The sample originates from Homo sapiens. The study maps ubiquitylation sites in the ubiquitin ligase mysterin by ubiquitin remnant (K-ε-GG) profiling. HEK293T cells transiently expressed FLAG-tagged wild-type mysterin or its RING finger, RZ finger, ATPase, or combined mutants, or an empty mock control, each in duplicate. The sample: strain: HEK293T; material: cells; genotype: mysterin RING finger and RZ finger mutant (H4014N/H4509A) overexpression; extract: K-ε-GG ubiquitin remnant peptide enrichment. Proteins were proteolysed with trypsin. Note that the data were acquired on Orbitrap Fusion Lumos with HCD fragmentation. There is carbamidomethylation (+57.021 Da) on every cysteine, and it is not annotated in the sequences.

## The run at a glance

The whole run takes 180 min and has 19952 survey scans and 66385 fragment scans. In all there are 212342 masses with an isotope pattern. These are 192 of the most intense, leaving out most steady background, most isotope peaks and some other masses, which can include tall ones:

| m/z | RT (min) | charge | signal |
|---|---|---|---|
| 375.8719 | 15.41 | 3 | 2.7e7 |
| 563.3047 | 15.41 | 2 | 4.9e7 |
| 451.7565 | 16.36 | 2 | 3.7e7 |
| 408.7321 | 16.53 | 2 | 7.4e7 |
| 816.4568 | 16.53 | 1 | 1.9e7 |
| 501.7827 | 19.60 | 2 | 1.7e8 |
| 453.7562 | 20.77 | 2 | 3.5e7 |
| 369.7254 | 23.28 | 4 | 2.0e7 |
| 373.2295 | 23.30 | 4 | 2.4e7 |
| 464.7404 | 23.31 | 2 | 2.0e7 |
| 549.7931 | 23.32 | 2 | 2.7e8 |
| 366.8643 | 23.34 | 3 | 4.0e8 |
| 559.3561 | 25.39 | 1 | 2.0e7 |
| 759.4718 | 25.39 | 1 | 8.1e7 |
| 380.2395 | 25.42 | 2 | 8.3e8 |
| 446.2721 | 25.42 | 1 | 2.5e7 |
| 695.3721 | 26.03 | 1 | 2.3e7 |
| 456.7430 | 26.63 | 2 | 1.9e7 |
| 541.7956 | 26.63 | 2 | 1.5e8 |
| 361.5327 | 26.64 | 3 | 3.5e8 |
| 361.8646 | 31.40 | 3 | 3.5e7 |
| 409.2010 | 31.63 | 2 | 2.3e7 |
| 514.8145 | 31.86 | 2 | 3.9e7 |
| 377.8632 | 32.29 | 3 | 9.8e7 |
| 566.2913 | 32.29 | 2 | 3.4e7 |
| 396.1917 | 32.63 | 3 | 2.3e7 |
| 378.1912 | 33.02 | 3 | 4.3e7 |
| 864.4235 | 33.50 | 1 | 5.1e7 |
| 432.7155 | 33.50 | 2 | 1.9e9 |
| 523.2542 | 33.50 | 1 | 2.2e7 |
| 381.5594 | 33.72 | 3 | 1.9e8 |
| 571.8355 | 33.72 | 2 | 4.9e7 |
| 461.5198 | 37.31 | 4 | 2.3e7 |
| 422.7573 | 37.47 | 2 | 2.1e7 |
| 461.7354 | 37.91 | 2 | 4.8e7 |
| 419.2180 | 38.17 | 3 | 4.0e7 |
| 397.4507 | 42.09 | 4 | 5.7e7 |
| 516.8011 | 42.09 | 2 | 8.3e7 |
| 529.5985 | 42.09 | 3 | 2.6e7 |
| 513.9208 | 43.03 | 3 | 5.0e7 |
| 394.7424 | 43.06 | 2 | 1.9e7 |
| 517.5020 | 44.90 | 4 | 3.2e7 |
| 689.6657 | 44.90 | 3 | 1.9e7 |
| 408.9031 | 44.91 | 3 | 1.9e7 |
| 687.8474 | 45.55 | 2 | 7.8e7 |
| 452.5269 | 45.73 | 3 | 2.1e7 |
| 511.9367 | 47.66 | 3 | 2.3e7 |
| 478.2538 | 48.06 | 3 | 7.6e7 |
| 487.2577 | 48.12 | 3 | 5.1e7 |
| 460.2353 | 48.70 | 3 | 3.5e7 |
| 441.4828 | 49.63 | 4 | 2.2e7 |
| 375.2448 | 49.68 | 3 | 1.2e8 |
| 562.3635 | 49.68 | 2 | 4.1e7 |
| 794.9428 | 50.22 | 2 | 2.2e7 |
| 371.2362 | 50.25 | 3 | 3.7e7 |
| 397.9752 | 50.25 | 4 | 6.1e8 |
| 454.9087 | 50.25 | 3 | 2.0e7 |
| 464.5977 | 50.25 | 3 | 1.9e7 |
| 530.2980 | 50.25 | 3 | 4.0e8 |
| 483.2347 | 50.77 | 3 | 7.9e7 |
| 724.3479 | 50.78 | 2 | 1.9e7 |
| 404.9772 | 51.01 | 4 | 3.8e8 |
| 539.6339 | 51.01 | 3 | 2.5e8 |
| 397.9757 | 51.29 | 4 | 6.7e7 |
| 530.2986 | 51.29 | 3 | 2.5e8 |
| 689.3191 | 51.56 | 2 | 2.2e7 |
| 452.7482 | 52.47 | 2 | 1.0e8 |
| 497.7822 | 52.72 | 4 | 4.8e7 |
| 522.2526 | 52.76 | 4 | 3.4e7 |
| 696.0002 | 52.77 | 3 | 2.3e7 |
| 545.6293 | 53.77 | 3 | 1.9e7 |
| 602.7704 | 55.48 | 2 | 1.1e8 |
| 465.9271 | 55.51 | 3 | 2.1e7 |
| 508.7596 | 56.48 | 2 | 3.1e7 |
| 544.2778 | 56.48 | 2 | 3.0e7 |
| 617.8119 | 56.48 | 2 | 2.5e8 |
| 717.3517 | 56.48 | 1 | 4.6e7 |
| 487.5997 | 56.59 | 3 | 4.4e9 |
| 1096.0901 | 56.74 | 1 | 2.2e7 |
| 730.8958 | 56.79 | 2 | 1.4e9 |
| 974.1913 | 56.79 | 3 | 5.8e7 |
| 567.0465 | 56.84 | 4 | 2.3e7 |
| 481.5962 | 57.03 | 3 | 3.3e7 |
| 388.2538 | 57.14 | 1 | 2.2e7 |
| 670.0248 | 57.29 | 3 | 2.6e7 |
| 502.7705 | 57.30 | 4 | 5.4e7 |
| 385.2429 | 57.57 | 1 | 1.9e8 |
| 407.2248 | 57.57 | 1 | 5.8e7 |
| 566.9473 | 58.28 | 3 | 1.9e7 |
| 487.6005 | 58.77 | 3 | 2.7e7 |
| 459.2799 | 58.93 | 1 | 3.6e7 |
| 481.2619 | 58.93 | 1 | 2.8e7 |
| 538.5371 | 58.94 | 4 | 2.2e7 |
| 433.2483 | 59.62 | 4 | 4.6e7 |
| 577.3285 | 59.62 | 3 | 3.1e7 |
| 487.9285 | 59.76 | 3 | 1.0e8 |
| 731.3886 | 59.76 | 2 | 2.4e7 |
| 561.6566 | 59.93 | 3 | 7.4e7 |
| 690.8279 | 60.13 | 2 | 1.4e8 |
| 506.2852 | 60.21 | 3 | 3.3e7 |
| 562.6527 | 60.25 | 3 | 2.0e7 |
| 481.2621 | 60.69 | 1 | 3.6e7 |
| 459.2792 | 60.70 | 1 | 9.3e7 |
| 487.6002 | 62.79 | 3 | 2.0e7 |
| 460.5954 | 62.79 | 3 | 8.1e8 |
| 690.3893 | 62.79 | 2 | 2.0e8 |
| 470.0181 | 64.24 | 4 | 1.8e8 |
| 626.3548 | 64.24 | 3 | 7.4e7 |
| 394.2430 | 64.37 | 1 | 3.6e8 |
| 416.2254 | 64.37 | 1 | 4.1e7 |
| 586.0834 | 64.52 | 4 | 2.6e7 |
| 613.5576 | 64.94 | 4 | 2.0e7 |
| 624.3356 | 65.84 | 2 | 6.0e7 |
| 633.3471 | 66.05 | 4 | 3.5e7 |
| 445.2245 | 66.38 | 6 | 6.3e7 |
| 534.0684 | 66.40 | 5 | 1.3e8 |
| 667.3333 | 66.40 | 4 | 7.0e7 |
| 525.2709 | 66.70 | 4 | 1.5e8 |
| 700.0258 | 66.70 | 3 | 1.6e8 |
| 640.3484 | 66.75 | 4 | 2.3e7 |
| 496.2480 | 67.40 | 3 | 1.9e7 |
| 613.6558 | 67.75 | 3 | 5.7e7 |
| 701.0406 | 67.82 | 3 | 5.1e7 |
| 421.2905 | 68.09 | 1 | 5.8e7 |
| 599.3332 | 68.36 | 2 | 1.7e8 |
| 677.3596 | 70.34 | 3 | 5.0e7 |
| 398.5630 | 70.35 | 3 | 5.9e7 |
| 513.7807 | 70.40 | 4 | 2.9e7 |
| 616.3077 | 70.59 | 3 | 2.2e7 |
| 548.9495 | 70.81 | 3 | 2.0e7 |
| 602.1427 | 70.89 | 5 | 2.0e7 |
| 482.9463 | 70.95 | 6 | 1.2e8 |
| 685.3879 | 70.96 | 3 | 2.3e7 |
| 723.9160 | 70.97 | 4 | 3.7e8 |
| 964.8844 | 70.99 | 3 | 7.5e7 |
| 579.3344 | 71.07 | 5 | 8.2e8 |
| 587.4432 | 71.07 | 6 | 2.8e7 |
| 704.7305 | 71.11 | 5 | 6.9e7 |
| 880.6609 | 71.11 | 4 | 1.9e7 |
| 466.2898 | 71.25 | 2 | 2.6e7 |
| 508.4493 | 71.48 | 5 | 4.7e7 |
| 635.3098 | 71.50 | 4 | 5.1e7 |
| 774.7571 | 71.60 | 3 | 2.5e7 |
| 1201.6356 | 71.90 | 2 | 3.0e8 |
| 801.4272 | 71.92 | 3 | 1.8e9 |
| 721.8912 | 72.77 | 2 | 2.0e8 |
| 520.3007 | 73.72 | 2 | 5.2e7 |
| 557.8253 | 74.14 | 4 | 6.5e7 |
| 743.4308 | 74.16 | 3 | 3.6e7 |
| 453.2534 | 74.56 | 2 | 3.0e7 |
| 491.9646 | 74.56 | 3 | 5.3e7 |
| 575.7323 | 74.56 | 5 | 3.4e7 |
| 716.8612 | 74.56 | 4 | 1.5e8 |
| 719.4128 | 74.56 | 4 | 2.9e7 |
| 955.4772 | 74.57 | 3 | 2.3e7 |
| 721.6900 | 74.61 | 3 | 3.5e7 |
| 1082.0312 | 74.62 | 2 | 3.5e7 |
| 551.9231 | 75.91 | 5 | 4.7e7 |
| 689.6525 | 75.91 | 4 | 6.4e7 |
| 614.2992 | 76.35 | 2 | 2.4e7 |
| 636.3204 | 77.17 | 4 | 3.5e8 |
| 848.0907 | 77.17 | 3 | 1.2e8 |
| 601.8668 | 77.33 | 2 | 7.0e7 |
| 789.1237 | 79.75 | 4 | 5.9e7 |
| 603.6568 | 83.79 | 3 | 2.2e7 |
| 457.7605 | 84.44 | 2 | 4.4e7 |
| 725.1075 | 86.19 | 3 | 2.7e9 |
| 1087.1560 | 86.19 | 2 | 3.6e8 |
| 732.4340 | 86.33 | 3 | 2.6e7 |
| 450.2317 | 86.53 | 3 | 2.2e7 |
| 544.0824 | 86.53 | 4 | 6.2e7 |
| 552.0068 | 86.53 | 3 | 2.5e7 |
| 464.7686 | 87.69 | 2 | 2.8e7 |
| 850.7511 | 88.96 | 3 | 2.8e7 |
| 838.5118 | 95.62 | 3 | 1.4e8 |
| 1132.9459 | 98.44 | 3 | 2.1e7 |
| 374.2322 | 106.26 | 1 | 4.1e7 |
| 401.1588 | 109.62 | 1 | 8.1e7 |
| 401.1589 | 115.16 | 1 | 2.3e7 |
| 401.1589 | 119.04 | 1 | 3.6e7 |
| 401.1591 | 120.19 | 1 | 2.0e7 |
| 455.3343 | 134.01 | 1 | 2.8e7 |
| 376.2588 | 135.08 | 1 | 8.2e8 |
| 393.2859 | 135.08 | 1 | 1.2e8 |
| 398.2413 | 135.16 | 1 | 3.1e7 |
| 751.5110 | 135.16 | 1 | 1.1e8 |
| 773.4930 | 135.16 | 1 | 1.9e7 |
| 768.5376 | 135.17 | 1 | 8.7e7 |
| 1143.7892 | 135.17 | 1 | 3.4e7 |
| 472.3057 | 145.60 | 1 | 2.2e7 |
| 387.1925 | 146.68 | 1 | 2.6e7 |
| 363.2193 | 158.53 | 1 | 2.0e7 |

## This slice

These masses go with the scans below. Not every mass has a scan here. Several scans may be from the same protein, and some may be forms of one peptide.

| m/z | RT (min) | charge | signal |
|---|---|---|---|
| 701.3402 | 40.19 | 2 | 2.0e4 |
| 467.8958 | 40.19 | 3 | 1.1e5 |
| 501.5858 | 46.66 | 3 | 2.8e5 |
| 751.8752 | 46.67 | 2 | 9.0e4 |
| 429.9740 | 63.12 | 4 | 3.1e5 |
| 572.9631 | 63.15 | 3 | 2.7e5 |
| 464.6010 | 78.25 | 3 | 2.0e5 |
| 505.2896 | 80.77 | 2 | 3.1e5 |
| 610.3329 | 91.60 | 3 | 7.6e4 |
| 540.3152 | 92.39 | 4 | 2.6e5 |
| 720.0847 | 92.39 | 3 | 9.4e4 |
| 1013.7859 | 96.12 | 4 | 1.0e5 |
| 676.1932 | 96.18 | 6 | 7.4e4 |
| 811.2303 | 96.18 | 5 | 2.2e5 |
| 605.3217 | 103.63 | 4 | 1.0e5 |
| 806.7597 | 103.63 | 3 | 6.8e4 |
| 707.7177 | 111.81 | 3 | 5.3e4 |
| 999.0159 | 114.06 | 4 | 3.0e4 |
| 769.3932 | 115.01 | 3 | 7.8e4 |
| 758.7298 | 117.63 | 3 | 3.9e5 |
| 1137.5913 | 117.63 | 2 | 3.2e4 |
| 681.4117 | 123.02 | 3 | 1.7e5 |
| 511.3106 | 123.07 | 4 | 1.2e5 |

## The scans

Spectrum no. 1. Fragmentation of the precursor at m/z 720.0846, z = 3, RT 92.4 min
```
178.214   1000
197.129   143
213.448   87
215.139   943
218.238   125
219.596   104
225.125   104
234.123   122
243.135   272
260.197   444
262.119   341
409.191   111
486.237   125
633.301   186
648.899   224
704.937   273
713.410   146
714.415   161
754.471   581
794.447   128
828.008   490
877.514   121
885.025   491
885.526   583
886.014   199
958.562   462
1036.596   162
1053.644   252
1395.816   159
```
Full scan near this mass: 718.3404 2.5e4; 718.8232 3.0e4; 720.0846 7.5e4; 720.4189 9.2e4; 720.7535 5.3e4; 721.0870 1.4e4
Top hit: EIFNFVLK(+114.04)AIRPQIDLK
How sure: 0.99
Peaks accounted for: a(2) (215.139), b(2)-H2O (225.125), FN-CO internal (234.123), b(2) (243.135), y(2) (260.197), FN internal (262.119), b(4)-H2O (486.237), b(5)-H2O (633.301), y(11)++ (704.937), p-NH3+++ (714.415), y(12)++ (754.471), y(13)++ (828.008), y(14)++ (885.025), y(14)++ iso1 (885.526), y(15)++ (958.562), y(9) (1053.644)

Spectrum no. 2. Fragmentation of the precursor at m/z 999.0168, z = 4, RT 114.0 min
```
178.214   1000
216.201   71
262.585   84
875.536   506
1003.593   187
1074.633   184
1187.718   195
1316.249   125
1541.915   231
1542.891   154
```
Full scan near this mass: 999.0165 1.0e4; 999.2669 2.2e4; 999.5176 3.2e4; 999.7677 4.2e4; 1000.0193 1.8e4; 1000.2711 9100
Top hit: DVLK(+114.04)EEGVSFLINTFEGGGCGQPSGILAQPTLLYLR
How sure: 0.60
Peaks accounted for: y(7) (875.536), y(8) (1003.593), y(9) (1074.633), y(10) (1187.718), y(14) (1541.915)

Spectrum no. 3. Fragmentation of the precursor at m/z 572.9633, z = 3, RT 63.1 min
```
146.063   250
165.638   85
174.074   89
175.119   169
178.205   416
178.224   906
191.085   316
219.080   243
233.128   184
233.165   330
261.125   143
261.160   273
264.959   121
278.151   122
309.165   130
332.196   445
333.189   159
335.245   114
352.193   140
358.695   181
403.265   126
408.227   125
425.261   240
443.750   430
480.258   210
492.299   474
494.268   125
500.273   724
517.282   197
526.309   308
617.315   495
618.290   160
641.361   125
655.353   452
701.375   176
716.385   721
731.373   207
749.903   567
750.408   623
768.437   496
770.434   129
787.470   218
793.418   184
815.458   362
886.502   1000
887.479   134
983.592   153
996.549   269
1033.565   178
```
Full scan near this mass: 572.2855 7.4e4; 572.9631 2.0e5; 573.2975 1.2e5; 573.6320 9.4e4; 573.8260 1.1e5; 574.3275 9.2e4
Top hit: MSPYK(+114.04)DILETHLR
How sure: 0.99
Peaks accounted for: y(1) (175.119), a(2) (191.085), b(2) (219.080), y(3) (425.261), y(11)+++ (500.273), y(4) (526.309), PYK(+114.04)D internal (618.290), y(5) (655.353), y(10)++ (701.375), PYK(+114.04)DI internal (731.373), y(11)++ (749.903), y(11)++ iso1 (750.408), y(6) (768.437), y(12)++ (793.418), y(8) (996.549)

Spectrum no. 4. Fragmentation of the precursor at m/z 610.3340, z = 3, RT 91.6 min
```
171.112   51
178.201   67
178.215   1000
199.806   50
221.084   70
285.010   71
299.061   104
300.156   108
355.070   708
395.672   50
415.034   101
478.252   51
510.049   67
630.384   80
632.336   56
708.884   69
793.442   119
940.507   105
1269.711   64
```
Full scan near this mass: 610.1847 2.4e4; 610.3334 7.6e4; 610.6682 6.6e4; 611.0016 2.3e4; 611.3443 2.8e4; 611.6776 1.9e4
Top hit: IGELFSK(+114.04)FYGELALK
How sure: 0.90
Peaks accounted for: b(2) (171.112), b(3) (300.156), y(6) (630.384), y(11)++ (708.884), y(7) (793.442), y(8) (940.507)

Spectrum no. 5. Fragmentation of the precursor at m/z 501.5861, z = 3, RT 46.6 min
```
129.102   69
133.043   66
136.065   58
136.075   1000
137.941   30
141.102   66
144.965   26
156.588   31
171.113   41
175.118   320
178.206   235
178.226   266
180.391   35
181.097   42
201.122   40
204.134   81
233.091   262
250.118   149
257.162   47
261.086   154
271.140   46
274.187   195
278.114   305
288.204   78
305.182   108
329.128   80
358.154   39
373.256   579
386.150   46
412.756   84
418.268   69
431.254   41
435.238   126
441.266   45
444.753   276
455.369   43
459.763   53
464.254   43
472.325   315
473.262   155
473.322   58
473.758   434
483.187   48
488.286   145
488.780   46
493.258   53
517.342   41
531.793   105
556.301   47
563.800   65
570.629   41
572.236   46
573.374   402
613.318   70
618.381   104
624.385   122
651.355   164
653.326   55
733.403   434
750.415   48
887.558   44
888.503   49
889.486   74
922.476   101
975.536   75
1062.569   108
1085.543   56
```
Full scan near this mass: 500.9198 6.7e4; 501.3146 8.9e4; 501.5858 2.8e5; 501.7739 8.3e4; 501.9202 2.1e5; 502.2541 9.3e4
Top hit: YNYSK(+114.04)CTVVVR
How sure: 0.99
Peaks accounted for: C(cam) immonium (133.043), Y immonium (136.075), y(1) (175.118), TV internal (201.122), a(2) (250.118), y(2)-NH3 (257.162), b(2)-NH3 (261.086), y(2) (274.187), b(2) (278.114), y(3) (373.256), y(4) (472.325), y(8)++ (531.793), y(5) (573.374), y(9)++ (613.318), y(6) (733.403), y(7) (975.536), y(8) (1062.569)

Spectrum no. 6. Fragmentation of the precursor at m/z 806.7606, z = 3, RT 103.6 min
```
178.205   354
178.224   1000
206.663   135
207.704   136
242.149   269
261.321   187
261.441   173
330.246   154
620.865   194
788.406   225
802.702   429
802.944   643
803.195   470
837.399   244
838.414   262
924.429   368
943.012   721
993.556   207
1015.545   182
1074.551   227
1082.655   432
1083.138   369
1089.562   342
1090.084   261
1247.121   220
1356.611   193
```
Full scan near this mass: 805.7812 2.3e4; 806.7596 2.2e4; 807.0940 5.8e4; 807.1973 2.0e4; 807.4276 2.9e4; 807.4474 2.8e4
Top hit: QLYEPLVM(+15.99)QLIHWFTNNKK
How sure: 0.60
Peaks accounted for: b(2) (242.149), y(12)++ (788.406), y(15)++ (943.012), y(8) (1074.551)

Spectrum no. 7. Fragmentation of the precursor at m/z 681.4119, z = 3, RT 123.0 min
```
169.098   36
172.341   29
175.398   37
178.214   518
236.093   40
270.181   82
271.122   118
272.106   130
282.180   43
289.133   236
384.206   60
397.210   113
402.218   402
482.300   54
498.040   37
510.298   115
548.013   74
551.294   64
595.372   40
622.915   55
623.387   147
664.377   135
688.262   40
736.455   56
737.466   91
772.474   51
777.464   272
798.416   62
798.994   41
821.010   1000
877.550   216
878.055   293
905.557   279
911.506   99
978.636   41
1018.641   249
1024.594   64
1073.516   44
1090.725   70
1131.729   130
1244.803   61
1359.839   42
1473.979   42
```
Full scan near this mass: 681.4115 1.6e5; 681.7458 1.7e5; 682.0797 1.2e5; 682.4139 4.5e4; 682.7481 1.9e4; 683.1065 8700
Top hit: CKIPALDLLIKLLQTFR
How sure: 0.99
Peaks accounted for: PA internal (169.098), b(2)-H2O (271.122), b(2)-NH3 (272.106), IPA internal (282.180), b(2) (289.133), b(3)-H2O (384.206), PALD internal (397.210), b(3) (402.218), y(4) (551.294), y(10)++ (622.915), y(5) (664.377), b(13)-H2O++ (737.466), y(13)++ (772.474), y(6) (777.464), b(7) (798.416), y(14)++ (821.010), y(15)++ (877.550), y(15)++ iso1 (878.055), y(7) (905.557), b(8) (911.506), y(8) (1018.641), b(9) (1024.594), y(9) (1131.729), y(10) (1244.803), y(11) (1359.839)

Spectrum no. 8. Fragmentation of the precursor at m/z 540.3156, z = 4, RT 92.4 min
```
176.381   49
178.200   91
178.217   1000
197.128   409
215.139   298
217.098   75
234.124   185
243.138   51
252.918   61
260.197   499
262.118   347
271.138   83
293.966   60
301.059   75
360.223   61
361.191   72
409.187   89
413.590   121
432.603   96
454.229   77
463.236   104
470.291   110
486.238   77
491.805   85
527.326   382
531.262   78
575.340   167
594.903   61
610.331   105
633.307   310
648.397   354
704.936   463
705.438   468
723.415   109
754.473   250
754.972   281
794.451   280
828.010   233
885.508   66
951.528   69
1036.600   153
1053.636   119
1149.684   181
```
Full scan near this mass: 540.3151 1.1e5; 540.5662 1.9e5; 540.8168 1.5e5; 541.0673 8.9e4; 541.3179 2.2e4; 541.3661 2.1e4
Same neutral mass as scan 1, at another charge and at about the same time. Shared peaks include scan 1's b(2), y(2), y(9), y(11)++, y(12)++ and y(13)++.
Top hit: EIFNFVLK(+114.04)AIRPQIDLK
How sure: 0.99
Peaks accounted for: a(2) (215.139), FN-CO internal (234.124), b(2) (243.138), y(2) (260.197), FN internal (262.118), NFV internal (361.191), FNF internal (409.187), y(10)+++ (432.603), PQID internal (454.229), y(11)+++ (470.291), b(4)-H2O (486.238), y(8)++ (491.805), y(9)++ (527.326), b(5)-H2O (633.307), y(10)++ (648.397), y(11)++ (704.936), y(11)++ iso1 (705.438), b(11)++ (723.415), y(12)++ (754.473), y(12)++ iso1 (754.972), y(13)++ (828.010), y(9)-NH3 (1036.600), y(9) (1053.636)

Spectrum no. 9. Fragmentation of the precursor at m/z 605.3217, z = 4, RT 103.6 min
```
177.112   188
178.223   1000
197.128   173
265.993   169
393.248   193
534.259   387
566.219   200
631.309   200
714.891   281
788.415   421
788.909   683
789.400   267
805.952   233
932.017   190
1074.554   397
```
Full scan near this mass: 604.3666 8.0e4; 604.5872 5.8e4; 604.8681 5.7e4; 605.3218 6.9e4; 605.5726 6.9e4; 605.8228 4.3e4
Top hit: QLYEPLVM(+15.99)QLIHWFTNNKK
How sure: 0.90
Peaks accounted for: b(4) (534.259), b(5) (631.309), y(11)++ (714.891), y(12)++ (788.415), y(12)++ iso1 (788.909), y(8) (1074.554)

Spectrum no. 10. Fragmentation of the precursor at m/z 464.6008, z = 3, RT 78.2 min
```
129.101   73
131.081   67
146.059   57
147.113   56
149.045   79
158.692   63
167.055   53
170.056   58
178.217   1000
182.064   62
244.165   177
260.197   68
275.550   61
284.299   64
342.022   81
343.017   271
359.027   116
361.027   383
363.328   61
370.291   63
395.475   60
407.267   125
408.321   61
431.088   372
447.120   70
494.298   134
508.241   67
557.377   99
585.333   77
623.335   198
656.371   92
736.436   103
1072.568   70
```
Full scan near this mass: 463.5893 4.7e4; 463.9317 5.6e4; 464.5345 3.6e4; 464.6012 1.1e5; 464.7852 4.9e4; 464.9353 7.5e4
Top hit: K(+114.04)AALSALESFLK
How sure: 0.99
Peaks accounted for: y(1)-H2O (129.101), y(1) (147.113), y(2) (260.197), y(3) (407.267), y(4) (494.298), b(5) (585.333), y(5) (623.335), b(6) (656.371), y(6) (736.436)

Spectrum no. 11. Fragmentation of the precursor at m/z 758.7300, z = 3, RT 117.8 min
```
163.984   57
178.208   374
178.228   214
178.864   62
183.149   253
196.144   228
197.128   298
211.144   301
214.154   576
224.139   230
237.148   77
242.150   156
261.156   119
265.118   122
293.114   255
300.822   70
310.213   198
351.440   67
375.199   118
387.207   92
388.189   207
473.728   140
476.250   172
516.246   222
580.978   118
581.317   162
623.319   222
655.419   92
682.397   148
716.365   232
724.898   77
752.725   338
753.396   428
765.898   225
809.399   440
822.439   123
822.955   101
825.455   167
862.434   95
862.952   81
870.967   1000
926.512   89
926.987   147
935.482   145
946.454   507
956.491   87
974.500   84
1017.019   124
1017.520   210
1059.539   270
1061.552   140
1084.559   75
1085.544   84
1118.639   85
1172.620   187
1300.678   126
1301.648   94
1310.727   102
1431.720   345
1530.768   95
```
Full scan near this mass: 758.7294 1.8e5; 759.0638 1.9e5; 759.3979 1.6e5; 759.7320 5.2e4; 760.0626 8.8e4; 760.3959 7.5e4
Top hit: QLYEPLVMQLIHWFTNNK
How sure: 0.99
Peaks accounted for: PL-CO internal (183.149), PL internal (211.144), a(2) (214.154), b(2)-H2O (224.139), b(2) (242.150), y(2) (261.156), YE-CO internal (265.118), YE internal (293.114), PLV internal (310.213), y(3) (375.199), b(3)-H2O (387.207), b(3)-NH3 (388.189), y(7)++ (473.728), y(4) (476.250), b(4)-H2O (516.246), y(5) (623.319), PLVMQL internal (682.397), y(11)++ (716.365), p-H2O+++ (752.725), y(12)++ (765.898), y(6) (809.399), y(13)++ (822.439), b(7)-H2O (825.455), y(14)++ (870.967), y(15)++ (935.482), y(7) (946.454), b(8)-H2O (956.491), b(8) (974.500), y(16)++ (1017.019), y(16)++ iso1 (1017.520), y(8) (1059.539), b(9)-H2O (1084.559), y(9) (1172.620), y(10) (1300.678), b(11)-H2O (1310.727), y(11) (1431.720)

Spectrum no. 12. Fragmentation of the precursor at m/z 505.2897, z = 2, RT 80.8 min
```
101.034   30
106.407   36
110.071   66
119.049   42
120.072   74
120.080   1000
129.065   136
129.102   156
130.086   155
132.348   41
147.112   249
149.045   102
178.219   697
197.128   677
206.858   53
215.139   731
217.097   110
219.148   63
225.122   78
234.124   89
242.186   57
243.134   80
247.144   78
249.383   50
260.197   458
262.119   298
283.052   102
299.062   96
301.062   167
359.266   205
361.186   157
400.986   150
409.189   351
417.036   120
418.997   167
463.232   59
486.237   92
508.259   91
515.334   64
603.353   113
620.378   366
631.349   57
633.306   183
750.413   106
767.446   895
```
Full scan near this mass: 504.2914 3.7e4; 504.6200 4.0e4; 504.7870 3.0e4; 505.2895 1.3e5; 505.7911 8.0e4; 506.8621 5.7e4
Top hit: EIFNFVLK
How sure: 0.90
Peaks accounted for: F immonium (120.080), y(1)-H2O (129.102), y(1)-NH3 (130.086), y(1) (147.112), a(2) (215.139), FV-CO internal (219.148), b(2)-H2O (225.122), FN-CO internal (234.124), y(2)-H2O (242.186), b(2) (243.134), FV internal (247.144), y(2) (260.197), FN internal (262.119), y(3) (359.266), NFV internal (361.186), FNF internal (409.189), b(4)-H2O (486.237), FNFV internal (508.259), y(5)-NH3 (603.353), y(5) (620.378), b(5)-H2O (633.306), y(6)-NH3 (750.413), y(6) (767.446)

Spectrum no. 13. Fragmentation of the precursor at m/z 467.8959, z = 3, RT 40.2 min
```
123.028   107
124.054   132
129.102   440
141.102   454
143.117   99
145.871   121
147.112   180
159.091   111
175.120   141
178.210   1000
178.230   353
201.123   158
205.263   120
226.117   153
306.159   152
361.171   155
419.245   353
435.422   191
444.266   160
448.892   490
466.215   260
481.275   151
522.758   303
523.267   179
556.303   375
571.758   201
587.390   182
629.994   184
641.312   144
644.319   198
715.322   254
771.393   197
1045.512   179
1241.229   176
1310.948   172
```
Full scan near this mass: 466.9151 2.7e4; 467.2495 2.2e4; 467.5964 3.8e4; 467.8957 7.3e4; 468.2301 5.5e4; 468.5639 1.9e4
Top hit: K(+114.04)DLCNTHLMR
How sure: 0.99
Peaks accounted for: y(1) (175.120), y(2) (306.159), y(3) (419.245), y(7)++ (466.215), y(8)++ (522.758), y(4) (556.303), y(9)-NH3++ (571.758), y(6) (771.393)

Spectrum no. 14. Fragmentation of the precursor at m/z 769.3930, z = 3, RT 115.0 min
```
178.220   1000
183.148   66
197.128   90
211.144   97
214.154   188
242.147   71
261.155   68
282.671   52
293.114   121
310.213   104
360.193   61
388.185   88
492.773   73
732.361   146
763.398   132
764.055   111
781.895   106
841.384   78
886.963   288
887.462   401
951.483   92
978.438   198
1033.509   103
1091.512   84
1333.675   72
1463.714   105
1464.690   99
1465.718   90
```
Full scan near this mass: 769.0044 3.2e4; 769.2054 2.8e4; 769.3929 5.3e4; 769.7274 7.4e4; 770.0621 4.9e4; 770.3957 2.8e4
Against scan 11, the neutral mass is about 31.99 Da heavier. Recurring here: that scan's b(2) and y(2). Shifted by that mass, divided by the ion's charge: scan 11's y(6) to 841.384, y(7) to 978.438, y(8) to 1091.512, y(11) to 1463.714, y(11)++ to 732.361.
Top hit: QLYEPLVMQLIHW(+31.99)FTNNK
How sure: 0.85
Peaks accounted for: a(2) (214.154), b(2) (242.147), y(2) (261.155), PLV internal (310.213), b(3)-NH3 (388.185), y(11)++ (732.361), p-H2O+++ (763.398), y(12)++ (781.895), y(6) (841.384), y(14)++ (886.963), y(14)++ iso1 (887.462), y(15)++ (951.483), y(7) (978.438), y(8) (1091.512), y(11) (1463.714)

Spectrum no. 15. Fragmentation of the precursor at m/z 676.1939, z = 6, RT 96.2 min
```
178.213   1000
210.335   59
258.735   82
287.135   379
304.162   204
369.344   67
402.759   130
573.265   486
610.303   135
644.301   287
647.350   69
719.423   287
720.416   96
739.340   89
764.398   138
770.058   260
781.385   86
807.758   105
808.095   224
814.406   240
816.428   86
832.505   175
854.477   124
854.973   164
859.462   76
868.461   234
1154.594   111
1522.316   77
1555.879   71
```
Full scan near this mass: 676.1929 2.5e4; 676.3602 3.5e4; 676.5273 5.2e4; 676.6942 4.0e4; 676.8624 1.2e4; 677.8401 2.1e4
Top hit: AGLLHNILPSQSTDLHHSVGTELLSLVYK(+114.04)GIAPGDER
How sure: 0.90
Peaks accounted for: y(5)++ (287.135), y(2) (304.162), y(5) (573.265), y(10)++ (610.303), y(6) (644.301), b(7) (719.423), b(22)+++ (770.058), b(23)+++ (807.758), b(23)+++ iso1 (808.095), y(8) (814.406), y(14)++ (816.428), b(8) (832.505), b(22)++ (1154.594)

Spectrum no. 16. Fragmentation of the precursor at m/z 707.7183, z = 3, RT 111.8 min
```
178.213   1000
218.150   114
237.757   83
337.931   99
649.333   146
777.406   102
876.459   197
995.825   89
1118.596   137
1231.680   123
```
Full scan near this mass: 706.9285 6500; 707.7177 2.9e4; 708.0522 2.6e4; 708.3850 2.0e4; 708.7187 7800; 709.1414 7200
Top hit: AALSALESFLK(+114.04)QVSNMVAK
How sure: 0.90
Peaks accounted for: y(2) (218.150), y(6) (649.333), y(8) (876.459), y(9) (1118.596), y(10) (1231.680)

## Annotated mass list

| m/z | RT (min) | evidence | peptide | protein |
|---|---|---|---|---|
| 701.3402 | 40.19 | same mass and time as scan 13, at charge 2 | K(+114.04)DLCNTHLMR | PRKDC |
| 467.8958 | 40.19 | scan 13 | K(+114.04)DLCNTHLMR | PRKDC |
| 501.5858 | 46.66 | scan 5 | YNYSK(+114.04)CTVVVR | PRKDC |
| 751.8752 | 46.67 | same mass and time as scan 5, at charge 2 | YNYSK(+114.04)CTVVVR | PRKDC |
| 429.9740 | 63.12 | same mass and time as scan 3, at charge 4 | MSPYK(+114.04)DILETHLR | PRKDC |
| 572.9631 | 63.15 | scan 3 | MSPYK(+114.04)DILETHLR | PRKDC |
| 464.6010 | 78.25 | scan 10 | K(+114.04)AALSALESFLK | PRKDC |
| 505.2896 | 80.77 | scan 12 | EIFNFVLK | PRKDC |
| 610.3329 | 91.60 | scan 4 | IGELFSK(+114.04)FYGELALK | PRKDC |
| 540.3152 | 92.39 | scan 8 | EIFNFVLK(+114.04)AIRPQIDLK | PRKDC |
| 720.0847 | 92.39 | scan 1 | EIFNFVLK(+114.04)AIRPQIDLK | PRKDC |
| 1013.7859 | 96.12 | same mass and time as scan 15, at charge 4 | AGLLHNILPSQSTDLHHSVGTELLSLVYK(+114.04)GIAPGDER | PRKDC |
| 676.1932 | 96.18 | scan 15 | AGLLHNILPSQSTDLHHSVGTELLSLVYK(+114.04)GIAPGDER | PRKDC |
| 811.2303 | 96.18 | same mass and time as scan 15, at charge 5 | AGLLHNILPSQSTDLHHSVGTELLSLVYK(+114.04)GIAPGDER | PRKDC |
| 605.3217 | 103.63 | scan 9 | QLYEPLVM(+15.99)QLIHWFTNNKK | PRKDC |
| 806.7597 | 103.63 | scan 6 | QLYEPLVM(+15.99)QLIHWFTNNKK (uncertain) | PRKDC, if the peptide is right |
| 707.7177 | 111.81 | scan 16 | AALSALESFLK(+114.04)QVSNMVAK | PRKDC |
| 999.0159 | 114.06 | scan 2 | DVLK(+114.04)EEGVSFLINTFEGGGCGQPSGILAQPTLLYLR (uncertain) | PRKDC, if the peptide is right |
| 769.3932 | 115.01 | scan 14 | QLYEPLVMQLIHW(+31.99)FTNNK | PRKDC |
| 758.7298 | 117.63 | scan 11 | QLYEPLVMQLIHWFTNNK | PRKDC |
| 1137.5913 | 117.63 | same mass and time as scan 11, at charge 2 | QLYEPLVMQLIHWFTNNK | PRKDC |
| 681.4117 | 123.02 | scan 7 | CKIPALDLLIKLLQTFR | PRKDC |
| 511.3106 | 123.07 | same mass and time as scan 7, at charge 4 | CKIPALDLLIKLLQTFR | PRKDC |

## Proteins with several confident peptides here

- Scans 1, 3, 4, 5, 7, 8, 9, 10, 11, 12, 13, 14, 15 and 16: 12 peptides of DNA-dependent protein kinase catalytic subunit (PRKDC, P78527). These scans cover residues 123-139, 149-163, 247-263, 310-329, 982-1000, 1330-1340, 1361-1370, 1408-1420 and 1461-1497 of its 4128 residues. Scans 2 and 6 may belong here too.